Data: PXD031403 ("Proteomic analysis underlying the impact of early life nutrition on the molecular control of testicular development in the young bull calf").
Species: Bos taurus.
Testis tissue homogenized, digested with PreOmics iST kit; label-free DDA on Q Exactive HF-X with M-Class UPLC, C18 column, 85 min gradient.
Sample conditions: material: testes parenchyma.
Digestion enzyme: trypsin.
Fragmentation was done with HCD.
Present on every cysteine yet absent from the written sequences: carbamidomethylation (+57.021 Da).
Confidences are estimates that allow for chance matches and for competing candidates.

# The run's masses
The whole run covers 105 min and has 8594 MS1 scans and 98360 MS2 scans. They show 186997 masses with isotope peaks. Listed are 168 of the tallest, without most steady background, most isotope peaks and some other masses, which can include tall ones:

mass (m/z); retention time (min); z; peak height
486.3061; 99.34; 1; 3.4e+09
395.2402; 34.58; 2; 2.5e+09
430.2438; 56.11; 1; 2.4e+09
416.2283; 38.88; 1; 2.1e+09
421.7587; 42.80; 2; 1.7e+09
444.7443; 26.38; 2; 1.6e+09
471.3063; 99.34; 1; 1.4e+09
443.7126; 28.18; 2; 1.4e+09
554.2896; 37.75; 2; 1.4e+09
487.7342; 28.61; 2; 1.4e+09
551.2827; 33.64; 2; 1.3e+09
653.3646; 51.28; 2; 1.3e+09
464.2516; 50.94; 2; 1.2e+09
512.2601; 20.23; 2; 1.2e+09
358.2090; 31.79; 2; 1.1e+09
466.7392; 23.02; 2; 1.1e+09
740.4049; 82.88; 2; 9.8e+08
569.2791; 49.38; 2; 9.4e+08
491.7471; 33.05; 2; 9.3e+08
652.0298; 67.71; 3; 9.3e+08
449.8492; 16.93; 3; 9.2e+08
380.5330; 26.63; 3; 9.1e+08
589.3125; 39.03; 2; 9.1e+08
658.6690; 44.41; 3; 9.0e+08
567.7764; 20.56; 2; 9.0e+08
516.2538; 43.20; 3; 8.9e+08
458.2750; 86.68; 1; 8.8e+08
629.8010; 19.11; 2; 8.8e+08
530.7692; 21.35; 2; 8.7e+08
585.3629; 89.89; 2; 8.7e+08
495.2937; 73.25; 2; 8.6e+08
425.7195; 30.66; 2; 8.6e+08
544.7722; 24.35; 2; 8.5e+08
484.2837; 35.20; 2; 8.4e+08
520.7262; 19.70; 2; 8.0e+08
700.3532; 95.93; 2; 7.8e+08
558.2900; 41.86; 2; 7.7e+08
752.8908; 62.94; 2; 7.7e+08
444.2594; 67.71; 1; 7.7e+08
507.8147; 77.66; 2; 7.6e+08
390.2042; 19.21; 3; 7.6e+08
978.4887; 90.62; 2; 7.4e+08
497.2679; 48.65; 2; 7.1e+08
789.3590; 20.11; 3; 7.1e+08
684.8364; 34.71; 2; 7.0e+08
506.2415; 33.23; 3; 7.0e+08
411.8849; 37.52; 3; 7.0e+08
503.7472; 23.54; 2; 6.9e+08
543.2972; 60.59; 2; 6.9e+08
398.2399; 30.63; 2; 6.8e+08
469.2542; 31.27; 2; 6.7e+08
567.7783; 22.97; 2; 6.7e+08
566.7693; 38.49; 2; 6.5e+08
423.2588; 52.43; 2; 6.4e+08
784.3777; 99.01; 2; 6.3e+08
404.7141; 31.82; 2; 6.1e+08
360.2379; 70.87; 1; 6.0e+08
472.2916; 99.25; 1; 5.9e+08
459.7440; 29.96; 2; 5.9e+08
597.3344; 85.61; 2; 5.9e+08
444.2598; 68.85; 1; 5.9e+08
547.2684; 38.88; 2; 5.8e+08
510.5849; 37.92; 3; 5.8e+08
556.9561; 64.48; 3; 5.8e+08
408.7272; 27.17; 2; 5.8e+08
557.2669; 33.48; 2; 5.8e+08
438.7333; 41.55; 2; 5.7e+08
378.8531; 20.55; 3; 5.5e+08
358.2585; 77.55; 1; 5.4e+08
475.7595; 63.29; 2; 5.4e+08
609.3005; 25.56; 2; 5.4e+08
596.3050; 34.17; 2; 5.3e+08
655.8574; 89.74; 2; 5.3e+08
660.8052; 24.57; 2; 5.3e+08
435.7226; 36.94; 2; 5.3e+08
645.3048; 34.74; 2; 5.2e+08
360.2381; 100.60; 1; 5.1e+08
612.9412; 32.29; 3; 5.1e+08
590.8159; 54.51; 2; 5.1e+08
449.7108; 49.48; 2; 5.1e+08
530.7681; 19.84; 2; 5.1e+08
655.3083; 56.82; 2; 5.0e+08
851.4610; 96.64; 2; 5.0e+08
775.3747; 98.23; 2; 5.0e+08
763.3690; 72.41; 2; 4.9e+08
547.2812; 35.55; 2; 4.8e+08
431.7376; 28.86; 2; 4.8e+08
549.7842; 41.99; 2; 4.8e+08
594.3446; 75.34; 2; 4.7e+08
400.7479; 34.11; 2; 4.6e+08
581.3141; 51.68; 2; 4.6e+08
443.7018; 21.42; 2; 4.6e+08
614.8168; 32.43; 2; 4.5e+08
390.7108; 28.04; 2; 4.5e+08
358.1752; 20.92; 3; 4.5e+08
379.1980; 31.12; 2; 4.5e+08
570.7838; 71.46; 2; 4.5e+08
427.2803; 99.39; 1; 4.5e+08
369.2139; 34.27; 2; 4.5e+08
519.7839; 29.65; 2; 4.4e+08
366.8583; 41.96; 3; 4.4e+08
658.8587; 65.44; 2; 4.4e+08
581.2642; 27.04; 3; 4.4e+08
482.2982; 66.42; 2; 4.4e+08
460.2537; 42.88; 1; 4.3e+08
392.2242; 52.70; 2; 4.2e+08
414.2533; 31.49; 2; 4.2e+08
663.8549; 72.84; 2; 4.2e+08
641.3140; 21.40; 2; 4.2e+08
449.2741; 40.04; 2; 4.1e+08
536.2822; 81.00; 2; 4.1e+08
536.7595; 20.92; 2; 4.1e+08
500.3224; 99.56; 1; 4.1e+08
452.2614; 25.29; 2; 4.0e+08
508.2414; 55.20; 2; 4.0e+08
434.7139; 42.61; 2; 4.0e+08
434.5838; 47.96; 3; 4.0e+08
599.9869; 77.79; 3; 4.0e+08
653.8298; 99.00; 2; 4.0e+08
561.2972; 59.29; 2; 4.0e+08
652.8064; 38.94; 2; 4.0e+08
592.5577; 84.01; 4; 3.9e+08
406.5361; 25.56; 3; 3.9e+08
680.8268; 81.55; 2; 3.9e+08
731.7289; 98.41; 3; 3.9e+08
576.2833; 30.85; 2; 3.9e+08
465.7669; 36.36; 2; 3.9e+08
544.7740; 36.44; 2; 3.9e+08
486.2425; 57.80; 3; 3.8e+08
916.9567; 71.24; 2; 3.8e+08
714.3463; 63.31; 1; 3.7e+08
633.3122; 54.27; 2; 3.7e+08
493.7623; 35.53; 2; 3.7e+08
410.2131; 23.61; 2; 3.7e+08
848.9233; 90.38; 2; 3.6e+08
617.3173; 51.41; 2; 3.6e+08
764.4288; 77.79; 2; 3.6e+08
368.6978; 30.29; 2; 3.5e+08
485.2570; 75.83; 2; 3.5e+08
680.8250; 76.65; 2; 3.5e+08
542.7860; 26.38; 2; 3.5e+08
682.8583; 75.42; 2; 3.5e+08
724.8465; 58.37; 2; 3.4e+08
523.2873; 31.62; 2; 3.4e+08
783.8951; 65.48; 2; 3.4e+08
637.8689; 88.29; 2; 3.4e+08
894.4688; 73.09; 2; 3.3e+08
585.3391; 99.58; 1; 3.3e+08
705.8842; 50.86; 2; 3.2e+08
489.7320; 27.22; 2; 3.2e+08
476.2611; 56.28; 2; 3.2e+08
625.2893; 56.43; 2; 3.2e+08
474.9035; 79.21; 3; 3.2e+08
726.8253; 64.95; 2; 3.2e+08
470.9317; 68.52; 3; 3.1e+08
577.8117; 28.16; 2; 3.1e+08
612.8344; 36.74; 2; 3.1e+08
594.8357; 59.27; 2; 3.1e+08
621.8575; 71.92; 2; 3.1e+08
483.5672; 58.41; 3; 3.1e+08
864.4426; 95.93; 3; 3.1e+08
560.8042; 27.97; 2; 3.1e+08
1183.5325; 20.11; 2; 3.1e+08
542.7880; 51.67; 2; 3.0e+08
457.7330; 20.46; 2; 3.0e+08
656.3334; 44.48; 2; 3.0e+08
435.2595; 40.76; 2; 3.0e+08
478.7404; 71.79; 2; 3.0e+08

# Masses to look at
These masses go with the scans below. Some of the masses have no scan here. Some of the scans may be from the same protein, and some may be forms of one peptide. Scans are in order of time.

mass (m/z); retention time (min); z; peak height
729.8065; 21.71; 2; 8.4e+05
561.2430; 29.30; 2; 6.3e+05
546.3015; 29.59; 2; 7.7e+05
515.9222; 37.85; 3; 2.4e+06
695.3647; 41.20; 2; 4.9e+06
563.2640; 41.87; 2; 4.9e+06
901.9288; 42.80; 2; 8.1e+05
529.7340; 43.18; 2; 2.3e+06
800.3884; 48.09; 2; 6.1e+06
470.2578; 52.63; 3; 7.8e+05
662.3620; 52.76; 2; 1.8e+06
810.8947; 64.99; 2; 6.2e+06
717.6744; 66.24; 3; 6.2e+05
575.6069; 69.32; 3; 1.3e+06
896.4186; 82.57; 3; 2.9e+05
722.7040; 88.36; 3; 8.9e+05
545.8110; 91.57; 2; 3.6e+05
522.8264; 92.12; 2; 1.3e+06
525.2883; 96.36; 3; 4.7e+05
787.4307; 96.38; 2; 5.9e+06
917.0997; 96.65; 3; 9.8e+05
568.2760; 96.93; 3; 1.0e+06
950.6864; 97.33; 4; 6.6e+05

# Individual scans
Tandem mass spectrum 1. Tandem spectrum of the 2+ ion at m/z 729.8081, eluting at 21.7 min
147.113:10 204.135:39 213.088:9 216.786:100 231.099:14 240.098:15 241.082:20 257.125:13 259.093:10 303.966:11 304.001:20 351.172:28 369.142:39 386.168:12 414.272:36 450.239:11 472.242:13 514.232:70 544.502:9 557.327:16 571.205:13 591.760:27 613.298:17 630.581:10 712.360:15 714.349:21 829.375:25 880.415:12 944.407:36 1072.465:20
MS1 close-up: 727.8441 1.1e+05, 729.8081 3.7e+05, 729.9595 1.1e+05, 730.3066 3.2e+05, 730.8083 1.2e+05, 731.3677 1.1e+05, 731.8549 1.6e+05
Explained peaks: y1 (147.113); y2 (204.135); a2 (231.099); b2-H2O (241.082); int. QQ (257.125); b2 (259.093); y3 (351.172); b3-H2O (369.142); int. EQQ (386.168); y4-CH4SO (450.239); y4 (514.232); y10-H2O²⁺ (591.760); y5 (613.298); y6 (714.349); y7 (829.375); y8 (944.407); y9 (1072.465)
Interpretation: EEQQDDTVYM[Oxidation]GK
Estimated probability: 99%
Close rivals: none close
Source protein: Dynactin subunit 1 (DCTN1, A5PKJ3)

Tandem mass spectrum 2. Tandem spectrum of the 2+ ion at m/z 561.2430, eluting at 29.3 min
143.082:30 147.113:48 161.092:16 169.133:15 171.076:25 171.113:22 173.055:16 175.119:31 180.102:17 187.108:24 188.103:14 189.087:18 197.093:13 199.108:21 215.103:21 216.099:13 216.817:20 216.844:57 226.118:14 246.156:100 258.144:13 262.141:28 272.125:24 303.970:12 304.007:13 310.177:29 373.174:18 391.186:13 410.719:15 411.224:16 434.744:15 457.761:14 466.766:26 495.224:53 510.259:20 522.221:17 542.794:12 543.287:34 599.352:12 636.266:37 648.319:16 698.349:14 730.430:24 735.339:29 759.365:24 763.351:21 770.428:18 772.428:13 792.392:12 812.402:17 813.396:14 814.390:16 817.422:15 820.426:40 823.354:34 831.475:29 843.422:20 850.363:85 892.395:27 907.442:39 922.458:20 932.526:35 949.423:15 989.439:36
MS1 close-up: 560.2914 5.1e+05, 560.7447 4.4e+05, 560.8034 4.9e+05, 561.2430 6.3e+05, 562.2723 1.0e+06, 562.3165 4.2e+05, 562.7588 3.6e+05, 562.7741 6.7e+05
Explained peaks: y1 (147.113); b2 (173.055); y2 (262.141); b3 (272.125); y3-H2O (373.174); y3 (391.186); y4 (522.221); y5 (636.266); y6 (735.339); y7 (850.363); y8 (949.423)
Interpretation: GDVDVNMEDK
Estimated probability: 99%
Close rivals: none close
Source protein: 1-phosphatidylinositol 4,5-bisphosphate phosphodiesterase gamma (PLCG2, A0AAA9S613)
Likely also present: STTTGHLIYK/2 at m/z 560.80, with b2 (189.087); y2 (310.177); b7 (698.349); y6 (730.430); y7 (831.475); y8 (932.526)

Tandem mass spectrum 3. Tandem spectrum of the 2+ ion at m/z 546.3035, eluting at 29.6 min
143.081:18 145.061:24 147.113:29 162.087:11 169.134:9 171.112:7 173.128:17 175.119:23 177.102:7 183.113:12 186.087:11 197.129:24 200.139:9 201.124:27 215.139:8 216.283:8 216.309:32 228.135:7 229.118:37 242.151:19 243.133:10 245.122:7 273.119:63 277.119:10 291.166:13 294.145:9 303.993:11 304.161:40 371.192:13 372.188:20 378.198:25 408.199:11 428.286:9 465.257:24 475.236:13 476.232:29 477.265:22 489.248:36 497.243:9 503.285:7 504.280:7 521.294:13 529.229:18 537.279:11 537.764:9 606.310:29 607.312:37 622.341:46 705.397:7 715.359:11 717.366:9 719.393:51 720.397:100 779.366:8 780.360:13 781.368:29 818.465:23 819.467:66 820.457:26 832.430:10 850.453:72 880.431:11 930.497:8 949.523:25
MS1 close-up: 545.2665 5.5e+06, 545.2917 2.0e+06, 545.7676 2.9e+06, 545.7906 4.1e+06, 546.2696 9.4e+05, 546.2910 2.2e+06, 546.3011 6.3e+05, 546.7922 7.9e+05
Explained peaks: b2 (143.081); y1 (147.113); b3 (242.151); b4 (371.192); y5-H2O (503.285); y5 (521.294); y6 (622.341); y8 (850.453); y9 (949.523)
Interpretation: AAVEVTSTSVK
Estimated probability: 99%
Close rivals: none close
Source protein: HAUS augmin like complex subunit 7 (HAUS7, A0AAA9SKB6)

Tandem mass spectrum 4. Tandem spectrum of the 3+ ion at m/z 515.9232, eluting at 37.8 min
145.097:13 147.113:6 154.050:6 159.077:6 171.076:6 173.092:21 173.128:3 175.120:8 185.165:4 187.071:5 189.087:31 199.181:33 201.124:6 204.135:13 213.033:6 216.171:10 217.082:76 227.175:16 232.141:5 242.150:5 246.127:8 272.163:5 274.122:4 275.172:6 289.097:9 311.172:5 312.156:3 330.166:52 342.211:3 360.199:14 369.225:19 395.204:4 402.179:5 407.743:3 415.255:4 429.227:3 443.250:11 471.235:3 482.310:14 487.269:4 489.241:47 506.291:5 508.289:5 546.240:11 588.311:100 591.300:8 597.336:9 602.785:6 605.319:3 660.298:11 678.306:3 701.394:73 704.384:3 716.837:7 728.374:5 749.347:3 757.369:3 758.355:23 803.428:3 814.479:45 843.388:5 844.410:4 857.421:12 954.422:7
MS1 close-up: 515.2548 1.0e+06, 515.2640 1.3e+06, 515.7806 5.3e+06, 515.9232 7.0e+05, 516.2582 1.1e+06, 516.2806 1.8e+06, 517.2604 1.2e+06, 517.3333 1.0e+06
Explained peaks: y1 (147.113); a2 (199.181); y2 (204.135); b2 (227.175); y9²⁺ (546.240); y10²⁺ (602.785); y11²⁺ (660.298); y12²⁺ (716.837); y8 (954.422)
Interpretation: IIDLHNQEYSEGK
Estimated probability: 90%
Close rivals: none close
Source protein: Procathepsin L (CTSL, P25975) (or a close relative)
Likely also present: TAVCDIPPR/2 at m/z 514.76, with b2 (173.092); y1 (175.120); b3 (272.163); y3 (369.225); y4 (482.310); y5 (597.336); y6 (757.369)

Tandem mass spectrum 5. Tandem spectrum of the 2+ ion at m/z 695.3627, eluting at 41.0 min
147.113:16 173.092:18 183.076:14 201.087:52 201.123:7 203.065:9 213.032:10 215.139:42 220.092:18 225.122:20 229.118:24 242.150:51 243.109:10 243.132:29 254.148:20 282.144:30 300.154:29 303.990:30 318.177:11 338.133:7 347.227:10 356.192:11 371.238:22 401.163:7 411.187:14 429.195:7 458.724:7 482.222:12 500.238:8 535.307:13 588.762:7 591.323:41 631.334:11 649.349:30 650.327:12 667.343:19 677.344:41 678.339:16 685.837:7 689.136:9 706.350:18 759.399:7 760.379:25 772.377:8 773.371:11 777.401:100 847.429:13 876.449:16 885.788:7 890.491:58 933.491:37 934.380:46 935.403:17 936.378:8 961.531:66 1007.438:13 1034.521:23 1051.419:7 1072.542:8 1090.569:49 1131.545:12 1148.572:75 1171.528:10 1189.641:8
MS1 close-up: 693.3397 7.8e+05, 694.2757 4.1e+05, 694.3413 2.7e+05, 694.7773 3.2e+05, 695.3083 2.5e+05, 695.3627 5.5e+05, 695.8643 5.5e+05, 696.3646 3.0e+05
Explained peaks: y1 (147.113); a2 (173.092); b2-H2O (183.076); b2 (201.087); int. SI (201.123); int. VE (229.118); int. IQ (242.150); int. QN (243.109); b3-H2O (282.144); b3 (300.154); y3 (347.227); int. IQN (356.192); b4-H2O (411.187); b4 (429.195); b5-H2O (482.222); b5 (500.238); y5 (535.307); y6-H2O (631.334); y6 (649.349); y7-H2O (759.399); y7-NH3 (760.379); y7 (777.401); y8 (890.491); y9 (961.531); y10 (1090.569); y11 (1189.641)
Interpretation: EAVEAIQNSTSIK
Estimated probability: 99%
Close rivals: none close
Source protein: Cullin-4B (CUL4B, A0A3Q1LKZ4)

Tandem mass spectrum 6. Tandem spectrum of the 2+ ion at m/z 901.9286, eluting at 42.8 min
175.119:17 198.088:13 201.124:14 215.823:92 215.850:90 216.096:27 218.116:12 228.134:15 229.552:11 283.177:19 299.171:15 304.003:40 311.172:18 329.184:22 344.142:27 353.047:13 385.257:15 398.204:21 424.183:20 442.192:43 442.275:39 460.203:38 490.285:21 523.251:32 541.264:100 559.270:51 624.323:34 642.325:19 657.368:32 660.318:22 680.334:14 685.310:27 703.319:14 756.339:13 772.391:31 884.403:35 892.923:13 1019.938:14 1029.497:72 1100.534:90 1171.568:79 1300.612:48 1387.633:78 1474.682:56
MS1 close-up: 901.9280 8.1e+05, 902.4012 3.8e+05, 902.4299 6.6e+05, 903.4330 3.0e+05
Explained peaks: y1 (175.119); b3-H2O (198.088); int. SL (201.124); b3 (216.096); b4-H2O (311.172); b4 (329.184); y3 (385.257); b5-H2O (398.204); y4 (442.275); y6 (657.368); b8-H2O (685.310); b8 (703.319); b9-H2O (756.339); y7 (772.391); b10-H2O (884.403); p-H2O²⁺ (892.923); y9 (1029.497); y10 (1100.534); y11 (1171.568); y12 (1300.612); y13 (1387.633); y14 (1474.682)
Interpretation: AGSLSSEAAQEDTNGPLR
Estimated probability: 99%
Close rivals: none close
Source protein: Na(+)/H(+) exchange regulatory cofactor NHE-RF (NHERF2, G3N1L5)

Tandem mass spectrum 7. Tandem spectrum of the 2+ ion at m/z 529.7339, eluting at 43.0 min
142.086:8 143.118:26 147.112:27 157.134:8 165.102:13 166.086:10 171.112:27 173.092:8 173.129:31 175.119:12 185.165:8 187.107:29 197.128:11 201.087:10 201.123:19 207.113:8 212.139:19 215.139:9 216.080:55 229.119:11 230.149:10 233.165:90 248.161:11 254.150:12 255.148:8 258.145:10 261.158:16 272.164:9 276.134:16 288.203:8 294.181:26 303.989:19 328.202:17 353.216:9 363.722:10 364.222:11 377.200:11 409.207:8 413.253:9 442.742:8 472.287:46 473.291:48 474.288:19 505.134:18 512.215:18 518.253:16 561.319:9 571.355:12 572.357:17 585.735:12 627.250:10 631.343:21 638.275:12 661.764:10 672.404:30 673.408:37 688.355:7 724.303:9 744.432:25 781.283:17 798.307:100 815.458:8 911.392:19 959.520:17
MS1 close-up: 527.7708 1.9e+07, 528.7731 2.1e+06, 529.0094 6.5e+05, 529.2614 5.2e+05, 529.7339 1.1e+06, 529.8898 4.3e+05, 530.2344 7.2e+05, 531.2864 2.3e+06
Explained peaks: y1 (147.112); a2 (233.165); b2 (261.158); y2 (294.181); y3 (409.207); int. CNDD (505.134); y5 (638.275); y6-NH3 (781.283); y6 (798.307); y7 (911.392)
Interpretation: FICNDDFK
Estimated probability: 99%
Close rivals: none close
Source protein: Cullin-4B (CUL4B, A0A3Q1LKZ4)

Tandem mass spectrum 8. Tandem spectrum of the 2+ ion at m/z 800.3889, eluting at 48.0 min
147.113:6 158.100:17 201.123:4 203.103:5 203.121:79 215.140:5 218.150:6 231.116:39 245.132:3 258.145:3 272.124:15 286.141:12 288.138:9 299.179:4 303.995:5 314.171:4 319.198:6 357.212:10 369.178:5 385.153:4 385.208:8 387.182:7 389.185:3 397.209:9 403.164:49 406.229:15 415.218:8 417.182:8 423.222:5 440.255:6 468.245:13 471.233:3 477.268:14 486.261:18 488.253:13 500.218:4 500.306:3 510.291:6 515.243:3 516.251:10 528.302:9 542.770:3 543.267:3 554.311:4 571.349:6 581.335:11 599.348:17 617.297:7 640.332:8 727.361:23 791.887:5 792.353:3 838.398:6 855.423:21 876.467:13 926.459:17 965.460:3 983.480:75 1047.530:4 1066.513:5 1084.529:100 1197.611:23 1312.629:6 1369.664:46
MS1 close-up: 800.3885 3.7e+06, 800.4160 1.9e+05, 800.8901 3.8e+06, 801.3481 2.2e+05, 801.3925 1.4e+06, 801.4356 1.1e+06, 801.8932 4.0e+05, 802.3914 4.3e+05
Explained peaks: y1 (147.113); y2-NH3 (201.123); a2 (203.121); int. IT (215.140); y2 (218.150); b2 (231.116); int. VGD (272.124); int. GDI (286.141); b3 (288.138); y3 (319.198); b4-H2O (385.153); int. VGDI (385.208); b4 (403.164); y4 (406.229); y5 (477.268); a5 (488.253); b5 (516.251); y11²⁺ (542.770); y11²⁺ isotope (543.267); b6 (617.297); y6 (640.332); y7 (727.361); y8-NH3 (838.398); y8 (855.423); y9 (926.459); y10 (983.480); y11-H2O (1066.513); y11 (1084.529); y12 (1197.611); y13 (1312.629); y14 (1369.664)
Interpretation: MVGDITGAQSYASTAK
Estimated probability: 99%
Close rivals: none close
Source protein: Uncharacterized protein LOC777594 (LOC777594, Q3ZBV6)

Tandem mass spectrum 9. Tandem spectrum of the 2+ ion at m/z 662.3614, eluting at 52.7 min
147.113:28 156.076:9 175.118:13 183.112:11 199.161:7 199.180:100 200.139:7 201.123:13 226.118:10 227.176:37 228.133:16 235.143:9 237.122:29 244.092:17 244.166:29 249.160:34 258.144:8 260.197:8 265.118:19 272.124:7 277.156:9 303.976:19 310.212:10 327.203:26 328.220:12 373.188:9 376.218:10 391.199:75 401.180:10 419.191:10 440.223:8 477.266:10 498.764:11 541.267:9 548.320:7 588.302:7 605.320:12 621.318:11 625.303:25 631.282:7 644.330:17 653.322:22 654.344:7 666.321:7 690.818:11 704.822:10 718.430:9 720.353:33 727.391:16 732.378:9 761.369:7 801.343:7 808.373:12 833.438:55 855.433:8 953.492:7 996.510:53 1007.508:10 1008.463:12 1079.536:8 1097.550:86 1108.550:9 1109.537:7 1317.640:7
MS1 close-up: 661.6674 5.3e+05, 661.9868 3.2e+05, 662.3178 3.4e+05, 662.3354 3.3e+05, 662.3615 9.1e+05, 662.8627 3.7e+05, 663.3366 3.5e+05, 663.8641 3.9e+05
Explained peaks: y1 (147.113); a2 (199.180); b2 (227.176); int. TY-CO (237.122); int. DQ (244.092); int. YL-CO (249.160); y2-NH3 (258.144); int. TY (265.118); int. YL (277.156); b3-H2O (310.212); b3 (328.220); y3 (376.218); y4 (477.266); y5-NH3 (588.302); y5 (605.320); y6 (720.353); y7 (833.438); y8 (996.510); y9-H2O (1079.536); y9 (1097.550)
Interpretation: LITYLDQTTQK
Estimated probability: 99%
Close rivals: none close
Source protein: Cullin-4B (CUL4B, A0A3Q1LKZ4)

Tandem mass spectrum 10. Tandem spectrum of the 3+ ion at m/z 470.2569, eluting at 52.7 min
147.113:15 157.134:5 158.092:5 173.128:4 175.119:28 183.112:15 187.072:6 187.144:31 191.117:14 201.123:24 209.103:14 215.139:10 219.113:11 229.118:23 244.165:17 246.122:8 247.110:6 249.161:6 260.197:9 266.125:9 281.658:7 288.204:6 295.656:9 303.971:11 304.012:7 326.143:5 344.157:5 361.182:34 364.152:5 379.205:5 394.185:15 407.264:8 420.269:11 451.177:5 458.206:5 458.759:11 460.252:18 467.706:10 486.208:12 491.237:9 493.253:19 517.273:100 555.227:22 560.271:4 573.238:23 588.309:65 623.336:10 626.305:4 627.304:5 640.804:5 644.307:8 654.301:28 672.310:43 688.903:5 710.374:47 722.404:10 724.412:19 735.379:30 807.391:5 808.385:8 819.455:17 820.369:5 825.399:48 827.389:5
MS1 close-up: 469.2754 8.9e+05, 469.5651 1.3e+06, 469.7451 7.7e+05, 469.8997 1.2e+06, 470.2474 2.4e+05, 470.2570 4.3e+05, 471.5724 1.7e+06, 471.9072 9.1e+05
Explained peaks: y1 (147.113); y2 (260.197); b3 (266.125); b7²⁺ (295.656); b5 (394.185); y8²⁺ (458.759); b6 (493.253); y6 (722.404); y7 (819.455)
Interpretation: GAHGAVPPAYEVLK
Estimated probability: 80%
Close rivals: none close
Source protein: Uncharacterized protein LOC777594 (LOC777594, Q3ZBV6), if the peptide is right

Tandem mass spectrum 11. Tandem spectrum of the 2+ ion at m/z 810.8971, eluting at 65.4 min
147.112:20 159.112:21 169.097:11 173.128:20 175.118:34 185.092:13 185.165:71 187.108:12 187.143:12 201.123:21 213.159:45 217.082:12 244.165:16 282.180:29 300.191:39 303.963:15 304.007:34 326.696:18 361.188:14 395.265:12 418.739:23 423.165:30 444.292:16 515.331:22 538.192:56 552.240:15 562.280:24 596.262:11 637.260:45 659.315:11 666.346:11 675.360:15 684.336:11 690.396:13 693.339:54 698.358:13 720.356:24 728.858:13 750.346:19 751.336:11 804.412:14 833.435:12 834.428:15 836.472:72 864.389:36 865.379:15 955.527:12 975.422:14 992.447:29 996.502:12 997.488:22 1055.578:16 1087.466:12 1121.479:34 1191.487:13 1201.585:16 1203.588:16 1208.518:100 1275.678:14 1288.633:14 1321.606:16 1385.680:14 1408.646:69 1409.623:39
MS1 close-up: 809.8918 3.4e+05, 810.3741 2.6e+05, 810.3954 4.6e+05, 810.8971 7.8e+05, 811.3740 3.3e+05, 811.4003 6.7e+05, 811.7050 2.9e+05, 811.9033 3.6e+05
Explained peaks: none made
Interpretation: no reliable match

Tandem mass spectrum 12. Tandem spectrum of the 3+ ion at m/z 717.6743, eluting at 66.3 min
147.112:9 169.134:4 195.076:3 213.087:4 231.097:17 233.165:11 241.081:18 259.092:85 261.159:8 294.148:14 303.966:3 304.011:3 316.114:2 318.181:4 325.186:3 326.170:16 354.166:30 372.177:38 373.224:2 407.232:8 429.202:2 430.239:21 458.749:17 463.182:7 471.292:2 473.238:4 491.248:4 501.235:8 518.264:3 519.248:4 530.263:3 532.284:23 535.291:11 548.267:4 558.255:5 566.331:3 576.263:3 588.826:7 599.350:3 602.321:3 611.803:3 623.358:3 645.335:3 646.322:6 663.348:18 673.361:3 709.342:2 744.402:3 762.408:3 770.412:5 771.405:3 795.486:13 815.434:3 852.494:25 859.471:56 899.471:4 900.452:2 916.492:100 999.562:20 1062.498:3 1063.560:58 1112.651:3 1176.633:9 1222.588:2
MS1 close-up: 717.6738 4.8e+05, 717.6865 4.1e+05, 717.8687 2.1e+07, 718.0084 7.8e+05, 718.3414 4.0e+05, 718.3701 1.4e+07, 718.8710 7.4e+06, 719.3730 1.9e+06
Explained peaks: y5 (602.321); y6 (673.361); y7 (744.402); y8 (815.434)
Interpretation: GEAFSGFSSPNPSAAAAAQEVR
Estimated probability: 60%
Close rivals: none close
Source protein: Cullin-4B (CUL4B, A0A3Q1LKZ4), if the peptide is right
Likely also present: EEIFGPVQQIM[Oxidation]K/2 at m/z 717.87, with y1 (147.112); b2 (259.092); y2 (294.148); b3 (372.177); y3 (407.232); b4 (519.248); y4 (535.291); b5 (576.263); y5 (663.348); y7 (859.471); b8 (900.452); y8 (916.492); y9 (1063.560)

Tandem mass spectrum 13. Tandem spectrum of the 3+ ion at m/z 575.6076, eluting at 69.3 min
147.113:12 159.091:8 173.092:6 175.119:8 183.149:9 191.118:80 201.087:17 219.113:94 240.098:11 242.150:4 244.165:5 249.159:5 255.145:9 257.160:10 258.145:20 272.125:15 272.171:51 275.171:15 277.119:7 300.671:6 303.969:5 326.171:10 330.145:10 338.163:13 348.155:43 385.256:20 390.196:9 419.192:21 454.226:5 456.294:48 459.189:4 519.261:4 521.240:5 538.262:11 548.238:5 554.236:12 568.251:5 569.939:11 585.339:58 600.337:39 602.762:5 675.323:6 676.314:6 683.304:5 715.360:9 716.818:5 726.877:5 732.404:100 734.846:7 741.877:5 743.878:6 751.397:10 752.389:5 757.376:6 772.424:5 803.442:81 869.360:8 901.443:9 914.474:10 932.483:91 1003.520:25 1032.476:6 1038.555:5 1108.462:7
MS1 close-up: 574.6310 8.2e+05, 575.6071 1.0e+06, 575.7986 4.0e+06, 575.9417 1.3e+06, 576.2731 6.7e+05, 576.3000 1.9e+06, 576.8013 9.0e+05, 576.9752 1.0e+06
Explained peaks: y1 (147.113); W immonium (159.091); b2-NH3 (240.098); y2-H2O (257.160); y2-NH3 (258.145); y2 (275.171); y5²⁺ (300.671); b6-H2O²⁺ (338.163); y3 (390.196); b5-H2O (538.262); b9-H2O²⁺ (554.236); y5 (600.337); b10-H2O²⁺ (602.762); b6-H2O (675.323); y6 (715.360); b12-H2O²⁺ (716.818); y12²⁺ (734.846); y7 (901.443); y8 (1032.476); b9-NH3 (1108.462)
Interpretation: QQGELHMWDPIDQK
Estimated probability: 99%
Close rivals: none close
Source protein: 1-phosphatidylinositol 4,5-bisphosphate phosphodiesterase gamma (PLCG2, A0AAA9S613)

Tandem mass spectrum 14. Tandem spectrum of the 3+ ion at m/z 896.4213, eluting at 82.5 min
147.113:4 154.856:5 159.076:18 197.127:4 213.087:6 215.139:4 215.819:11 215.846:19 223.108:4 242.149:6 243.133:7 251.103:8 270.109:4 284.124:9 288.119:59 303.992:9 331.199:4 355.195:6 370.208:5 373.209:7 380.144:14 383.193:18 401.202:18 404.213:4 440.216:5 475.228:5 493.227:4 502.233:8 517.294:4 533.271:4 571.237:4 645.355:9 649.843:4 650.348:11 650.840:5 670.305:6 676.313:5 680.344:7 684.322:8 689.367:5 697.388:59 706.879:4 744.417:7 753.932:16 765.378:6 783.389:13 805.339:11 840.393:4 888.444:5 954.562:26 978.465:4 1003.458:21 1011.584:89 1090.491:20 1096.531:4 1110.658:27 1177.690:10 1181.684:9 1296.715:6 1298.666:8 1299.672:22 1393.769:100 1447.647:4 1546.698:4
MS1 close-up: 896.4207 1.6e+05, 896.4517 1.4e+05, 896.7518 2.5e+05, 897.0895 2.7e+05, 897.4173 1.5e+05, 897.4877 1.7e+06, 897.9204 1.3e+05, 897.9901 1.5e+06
Explained peaks: y1 (147.113); b2 (242.149); b3 (370.208); y9-H2O²⁺ (493.227); y9²⁺ (502.233); b4 (533.271); y6 (676.313); b5 (680.344); b8 (978.465); y9 (1003.458); y10 (1090.491); y13 (1447.647); y14 (1546.698)
Interpretation: IQQYFPSNYVEDISPTEGEEVDK
Estimated probability: 90%
Close rivals: none close
Source protein: 1-phosphatidylinositol 4,5-bisphosphate phosphodiesterase gamma (PLCG2, A0AAA9S613)

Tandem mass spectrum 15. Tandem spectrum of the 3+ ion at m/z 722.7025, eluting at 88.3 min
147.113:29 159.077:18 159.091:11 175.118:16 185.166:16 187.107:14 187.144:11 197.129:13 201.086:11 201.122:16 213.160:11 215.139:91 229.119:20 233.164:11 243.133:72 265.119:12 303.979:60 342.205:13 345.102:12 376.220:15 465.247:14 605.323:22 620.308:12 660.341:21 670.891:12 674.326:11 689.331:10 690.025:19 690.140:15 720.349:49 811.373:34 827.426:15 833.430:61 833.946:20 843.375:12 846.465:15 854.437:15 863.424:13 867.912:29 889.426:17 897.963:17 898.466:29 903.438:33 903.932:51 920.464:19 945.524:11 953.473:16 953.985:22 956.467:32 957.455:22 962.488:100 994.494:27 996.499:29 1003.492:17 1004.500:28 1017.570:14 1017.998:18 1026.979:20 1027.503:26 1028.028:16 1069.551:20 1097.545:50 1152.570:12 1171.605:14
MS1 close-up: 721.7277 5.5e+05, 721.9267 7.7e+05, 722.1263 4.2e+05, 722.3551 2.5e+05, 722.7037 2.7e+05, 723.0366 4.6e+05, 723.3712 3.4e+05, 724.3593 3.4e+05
Relative to scan 9, this peptide measures about 842.38 Da heavier. Shared peaks include scan 9's y1, y3, y5, y6, y7, y8 and y9. Moved by the same mass: that scan's b2 to 1069.551 (b9 here).
Explained peaks: y1 (147.113); int. EA (201.086); int. LD-CO (201.122); a2 (215.139); int. LD (229.119); b2 (243.133); int. TY (265.119); y3 (376.220); y5 (605.323); y6 (720.349); y7 (833.430); b7 (843.375); y15²⁺ (897.963); y15²⁺ isotope (898.466); y16-H2O²⁺ (953.473); y16-NH3²⁺ (953.985); b8 (956.467); y16²⁺ (962.488); y8 (996.499); y17-H2O²⁺ (1017.998); b9 (1069.551); y9 (1097.545)
Interpretation: LEEEADRLITYLDQTTQK
Estimated probability: 99%
Close rivals: none close
Source protein: Cullin-4B (CUL4B, A0A3Q1LKZ4)

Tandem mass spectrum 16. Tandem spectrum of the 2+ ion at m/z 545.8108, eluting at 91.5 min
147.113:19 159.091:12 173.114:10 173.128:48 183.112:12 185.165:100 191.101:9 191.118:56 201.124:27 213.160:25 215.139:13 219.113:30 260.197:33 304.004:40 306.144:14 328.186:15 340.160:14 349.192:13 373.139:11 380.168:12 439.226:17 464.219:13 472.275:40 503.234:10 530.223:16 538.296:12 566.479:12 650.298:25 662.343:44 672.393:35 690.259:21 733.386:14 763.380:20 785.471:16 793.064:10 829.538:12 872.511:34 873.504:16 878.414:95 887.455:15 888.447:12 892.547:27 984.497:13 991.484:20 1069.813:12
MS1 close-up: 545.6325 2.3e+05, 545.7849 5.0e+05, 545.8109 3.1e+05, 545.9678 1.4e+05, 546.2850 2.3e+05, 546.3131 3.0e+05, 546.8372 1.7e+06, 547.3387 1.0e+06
Explained peaks: y1 (147.113); a2 (191.118); b2 (219.113); y2 (260.197); b3 (306.144); y6-NH3²⁺ (328.186); y4 (472.275); y6 (672.393); y7 (785.471); y8 (872.511)
Interpretation: AFSLSLPDLK
Estimated probability: 99%
Close rivals: none close
Source protein: FYN-binding protein 2 (FYB2, F1MCE3)
Likely also present: VLDLWDMAK/2 at m/z 545.78, with b2 (213.160); y3 (349.192); y4 (464.219); y5 (650.298); y6 (763.380); y7 (878.414)

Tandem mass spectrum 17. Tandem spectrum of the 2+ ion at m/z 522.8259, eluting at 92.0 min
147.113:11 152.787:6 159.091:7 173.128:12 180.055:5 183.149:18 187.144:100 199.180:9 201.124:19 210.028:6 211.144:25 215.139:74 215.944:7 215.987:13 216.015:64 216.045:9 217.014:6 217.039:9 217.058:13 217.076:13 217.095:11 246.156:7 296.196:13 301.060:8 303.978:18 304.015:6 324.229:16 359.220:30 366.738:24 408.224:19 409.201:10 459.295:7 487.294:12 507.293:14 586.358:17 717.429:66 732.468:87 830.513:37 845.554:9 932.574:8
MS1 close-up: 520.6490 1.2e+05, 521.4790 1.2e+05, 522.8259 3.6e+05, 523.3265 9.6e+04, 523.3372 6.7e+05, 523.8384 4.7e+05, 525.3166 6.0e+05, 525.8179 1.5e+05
Explained peaks: y1 (147.113); int. LP-CO (183.149); a2 (187.144); int. LP (211.144); b2 (215.139); int. ILP (324.229); y6²⁺ (359.220); y3 (408.224); y4 (507.293); y6 (717.429); y7 (830.513)
Interpretation: TILPLVNFK
Estimated probability: 99%
Close rivals: none close
Source protein: 1-phosphatidylinositol 4,5-bisphosphate phosphodiesterase gamma (PLCG2, A0AAA9S613)

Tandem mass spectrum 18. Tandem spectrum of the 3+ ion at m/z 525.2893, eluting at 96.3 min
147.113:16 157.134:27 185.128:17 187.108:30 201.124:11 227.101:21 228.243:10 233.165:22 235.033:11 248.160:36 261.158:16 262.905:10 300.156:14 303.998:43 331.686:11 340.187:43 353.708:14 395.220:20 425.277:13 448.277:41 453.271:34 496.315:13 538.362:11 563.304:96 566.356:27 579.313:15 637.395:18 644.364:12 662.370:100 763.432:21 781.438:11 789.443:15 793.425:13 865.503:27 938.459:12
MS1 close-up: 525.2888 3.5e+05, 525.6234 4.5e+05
Explained peaks: y1 (147.113); int. LA-CO (157.134); int. LA (185.128); int. SL (201.124); int. PE (227.101); y2 (248.160); y6²⁺ (331.686); b3 (340.187); a4 (425.277); y4 (448.277); b4 (453.271); a5 (538.362); y5 (563.304); b5 (566.356); b6 (637.395); y6-H2O (644.364); y6 (662.370); b8-H2O (763.432); b8 (781.438)
Interpretation: IPELLASGMVDSLTK
Estimated probability: 99%
Close rivals: none close
Source protein: Leukocyte elastase inhibitor (SERPINB1, Q1JPB0)

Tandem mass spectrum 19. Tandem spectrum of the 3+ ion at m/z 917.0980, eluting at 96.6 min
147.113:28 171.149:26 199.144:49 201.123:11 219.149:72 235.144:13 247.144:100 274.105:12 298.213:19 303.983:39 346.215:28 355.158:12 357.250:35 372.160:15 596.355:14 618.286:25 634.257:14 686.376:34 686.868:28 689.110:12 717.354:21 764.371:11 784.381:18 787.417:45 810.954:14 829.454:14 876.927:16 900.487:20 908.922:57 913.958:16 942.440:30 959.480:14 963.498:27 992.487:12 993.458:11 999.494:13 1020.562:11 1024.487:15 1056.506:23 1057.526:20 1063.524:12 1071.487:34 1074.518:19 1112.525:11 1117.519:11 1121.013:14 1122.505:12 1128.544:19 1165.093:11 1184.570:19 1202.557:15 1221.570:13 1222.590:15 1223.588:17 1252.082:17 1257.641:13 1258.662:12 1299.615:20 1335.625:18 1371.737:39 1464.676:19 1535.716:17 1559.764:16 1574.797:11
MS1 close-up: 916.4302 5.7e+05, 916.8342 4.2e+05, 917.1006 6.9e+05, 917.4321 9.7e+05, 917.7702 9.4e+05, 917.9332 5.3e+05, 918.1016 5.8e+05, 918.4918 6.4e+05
Explained peaks: y1 (147.113); a2 (219.149); b2 (247.144); b3 (346.215); y3 (357.250); y12²⁺ (686.376); y14²⁺ (787.417); y7 (829.454); y8 (900.487); y18-CH4SO²⁺ (1024.487); y18²⁺ (1056.506); y19²⁺ (1121.013); y20²⁺ (1202.557); y21²⁺ (1252.082); y11-NH3 (1257.641); y12 (1371.737)
Interpretation: FVVYEEDM[Oxidation]FSDPNFLAHATYPIK
Estimated probability: 90%
Close rivals: none close
Source protein: 1-phosphatidylinositol 4,5-bisphosphate phosphodiesterase gamma (PLCG2, A0AAA9S613)
Likely also present: VVVAENFDEIVNNENK/2 at m/z 916.96, with b2 (199.144); b3 (298.213); y5 (618.286); y6 (717.354); y8 (959.480); y10 (1221.570); y11 (1335.625)

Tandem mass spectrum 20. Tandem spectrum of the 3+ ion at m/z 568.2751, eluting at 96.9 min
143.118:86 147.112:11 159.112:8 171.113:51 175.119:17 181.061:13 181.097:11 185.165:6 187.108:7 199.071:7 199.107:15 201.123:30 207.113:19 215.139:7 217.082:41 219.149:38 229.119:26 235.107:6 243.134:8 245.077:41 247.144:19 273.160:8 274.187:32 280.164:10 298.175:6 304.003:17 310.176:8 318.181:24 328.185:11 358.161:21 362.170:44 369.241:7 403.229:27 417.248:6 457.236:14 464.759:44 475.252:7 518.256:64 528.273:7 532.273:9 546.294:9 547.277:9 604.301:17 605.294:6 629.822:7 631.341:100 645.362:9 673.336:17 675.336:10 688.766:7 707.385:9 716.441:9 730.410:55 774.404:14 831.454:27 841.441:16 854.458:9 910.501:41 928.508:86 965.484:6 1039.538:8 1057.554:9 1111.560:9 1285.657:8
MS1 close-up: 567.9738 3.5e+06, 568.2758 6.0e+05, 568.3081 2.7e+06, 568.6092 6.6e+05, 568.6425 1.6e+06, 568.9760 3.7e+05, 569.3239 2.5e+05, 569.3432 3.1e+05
Explained peaks: y1 (147.112); a2 (217.082); b2 (245.077); y2 (310.176); b3 (358.161); y3 (457.236); y8-H2O²⁺ (547.277); y9²⁺ (629.822); y10²⁺ (673.336); y5 (707.385); y6 (854.458); y7-NH3 (965.484); y8 (1111.560)
Interpretation: DELSFEQFHLFYK
Estimated probability: 99%
Close rivals: none close
Source protein: 1-phosphatidylinositol 4,5-bisphosphate phosphodiesterase gamma (PLCG2, A0AAA9S613)
Likely also present: AVFVDLEPTVIDEVR/3 at m/z 567.97, with b2 (171.113); y1 (175.119); y2 (274.187); b3 (318.181); y3 (403.229); b4 (417.248); y4 (518.256); b5 (532.273); y5 (631.341); b6 (645.362); y6 (730.410); b7 (774.404); y7 (831.454); y8 (928.508); y9 (1057.554); y11 (1285.657)

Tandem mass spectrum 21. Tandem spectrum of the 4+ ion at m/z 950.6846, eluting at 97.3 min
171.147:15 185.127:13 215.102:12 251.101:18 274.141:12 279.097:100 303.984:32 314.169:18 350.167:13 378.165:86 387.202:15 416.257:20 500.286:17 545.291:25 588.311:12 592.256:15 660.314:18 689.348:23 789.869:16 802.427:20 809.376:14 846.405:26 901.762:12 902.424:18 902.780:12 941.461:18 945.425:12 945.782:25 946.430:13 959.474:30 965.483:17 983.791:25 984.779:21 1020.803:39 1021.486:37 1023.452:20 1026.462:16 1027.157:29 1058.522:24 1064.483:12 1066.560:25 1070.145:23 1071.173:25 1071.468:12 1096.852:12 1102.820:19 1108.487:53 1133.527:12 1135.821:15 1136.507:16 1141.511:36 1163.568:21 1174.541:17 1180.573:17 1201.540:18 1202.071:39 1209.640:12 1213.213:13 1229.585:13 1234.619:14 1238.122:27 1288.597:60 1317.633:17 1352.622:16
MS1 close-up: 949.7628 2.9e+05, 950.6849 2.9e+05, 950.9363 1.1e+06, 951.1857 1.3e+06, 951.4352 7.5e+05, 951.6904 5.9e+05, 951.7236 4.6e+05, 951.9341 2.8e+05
Explained peaks: int. DV (215.102); a2 (251.101); b2 (279.097); int. DVV (314.169); a3 (350.167); b3 (378.165); int. WIS (387.202); y3 (416.257); y5 (588.311); b5 (592.256); y6 (689.348); y14²⁺ (789.869); y7 (802.427); y15²⁺ (846.405); y23³⁺ (901.762); y24³⁺ (945.425); p-NH3⁴⁺ (946.430); y8 (965.483); y25³⁺ (983.791); y26³⁺ (1026.462); y9 (1066.560); y27³⁺ (1070.145); b27³⁺ (1071.468); y28³⁺ (1108.487); y29³⁺ (1141.511); y10-NH3 (1163.568); y30³⁺ (1174.541); y10 (1180.573); y21-NH3²⁺ (1229.585); y21²⁺ (1238.122); y11 (1317.633)
Interpretation: YDVVDMQDMNNPLSHYWISSSHNTYLTGDQLR
Estimated probability: 99%
Close rivals: none close
Source protein: 1-phosphatidylinositol 4,5-bisphosphate phosphodiesterase gamma (PLCG2, A0AAA9S613)

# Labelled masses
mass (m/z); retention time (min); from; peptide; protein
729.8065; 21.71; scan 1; EEQQDDTVYM[Oxidation]GK; DCTN1
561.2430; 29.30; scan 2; GDVDVNMEDK; PLCG2
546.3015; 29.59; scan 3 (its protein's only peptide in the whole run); AAVEVTSTSVK; HAUS7 (rests on one peptide)
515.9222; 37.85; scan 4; IIDLHNQEYSEGK; CTSL (or a close relative)
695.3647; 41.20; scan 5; EAVEAIQNSTSIK; CUL4B
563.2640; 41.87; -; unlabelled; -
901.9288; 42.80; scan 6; AGSLSSEAAQEDTNGPLR; NHERF2
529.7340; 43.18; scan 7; FICNDDFK; CUL4B
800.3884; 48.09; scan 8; MVGDITGAQSYASTAK; Uncharacterized protein LOC777594 (Q3ZBV6)
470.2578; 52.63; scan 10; GAHGAVPPAYEVLK (uncertain); Uncharacterized protein LOC777594 (Q3ZBV6), if the peptide is right
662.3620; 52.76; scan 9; LITYLDQTTQK; CUL4B
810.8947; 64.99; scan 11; unlabelled; -
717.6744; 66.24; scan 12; GEAFSGFSSPNPSAAAAAQEVR (uncertain); CUL4B, if the peptide is right
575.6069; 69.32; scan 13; QQGELHMWDPIDQK; PLCG2
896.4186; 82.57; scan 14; IQQYFPSNYVEDISPTEGEEVDK; PLCG2
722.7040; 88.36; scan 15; LEEEADRLITYLDQTTQK; CUL4B
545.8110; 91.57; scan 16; AFSLSLPDLK; FYB2
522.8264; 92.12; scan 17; TILPLVNFK; PLCG2
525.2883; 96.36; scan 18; IPELLASGMVDSLTK; SERPINB1
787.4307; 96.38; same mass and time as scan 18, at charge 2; IPELLASGMVDSLTK; SERPINB1
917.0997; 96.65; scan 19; FVVYEEDM[Oxidation]FSDPNFLAHATYPIK; PLCG2
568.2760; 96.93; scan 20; DELSFEQFHLFYK; PLCG2
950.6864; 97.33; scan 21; YDVVDMQDMNNPLSHYWISSSHNTYLTGDQLR; PLCG2

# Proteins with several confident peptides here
- Scans 2, 13, 14, 17, 19, 20 and 21: 7 peptides of 1-phosphatidylinositol 4,5-bisphosphate phosphodiesterase gamma (PLCG2, A0AAA9S613). These scans cover residues 223-231, 250-262, 361-392, 517-526, 532-545, 870-892 and 1189-1211 of its 1320 residues.
- Scans 5, 7, 9 and 15: 4 peptides of Cullin-4B (CUL4B, A0A3Q1LKZ4). These scans cover residues 228-240, 427-444 and 814-821 of its 919 residues. Scan 12 may belong here too.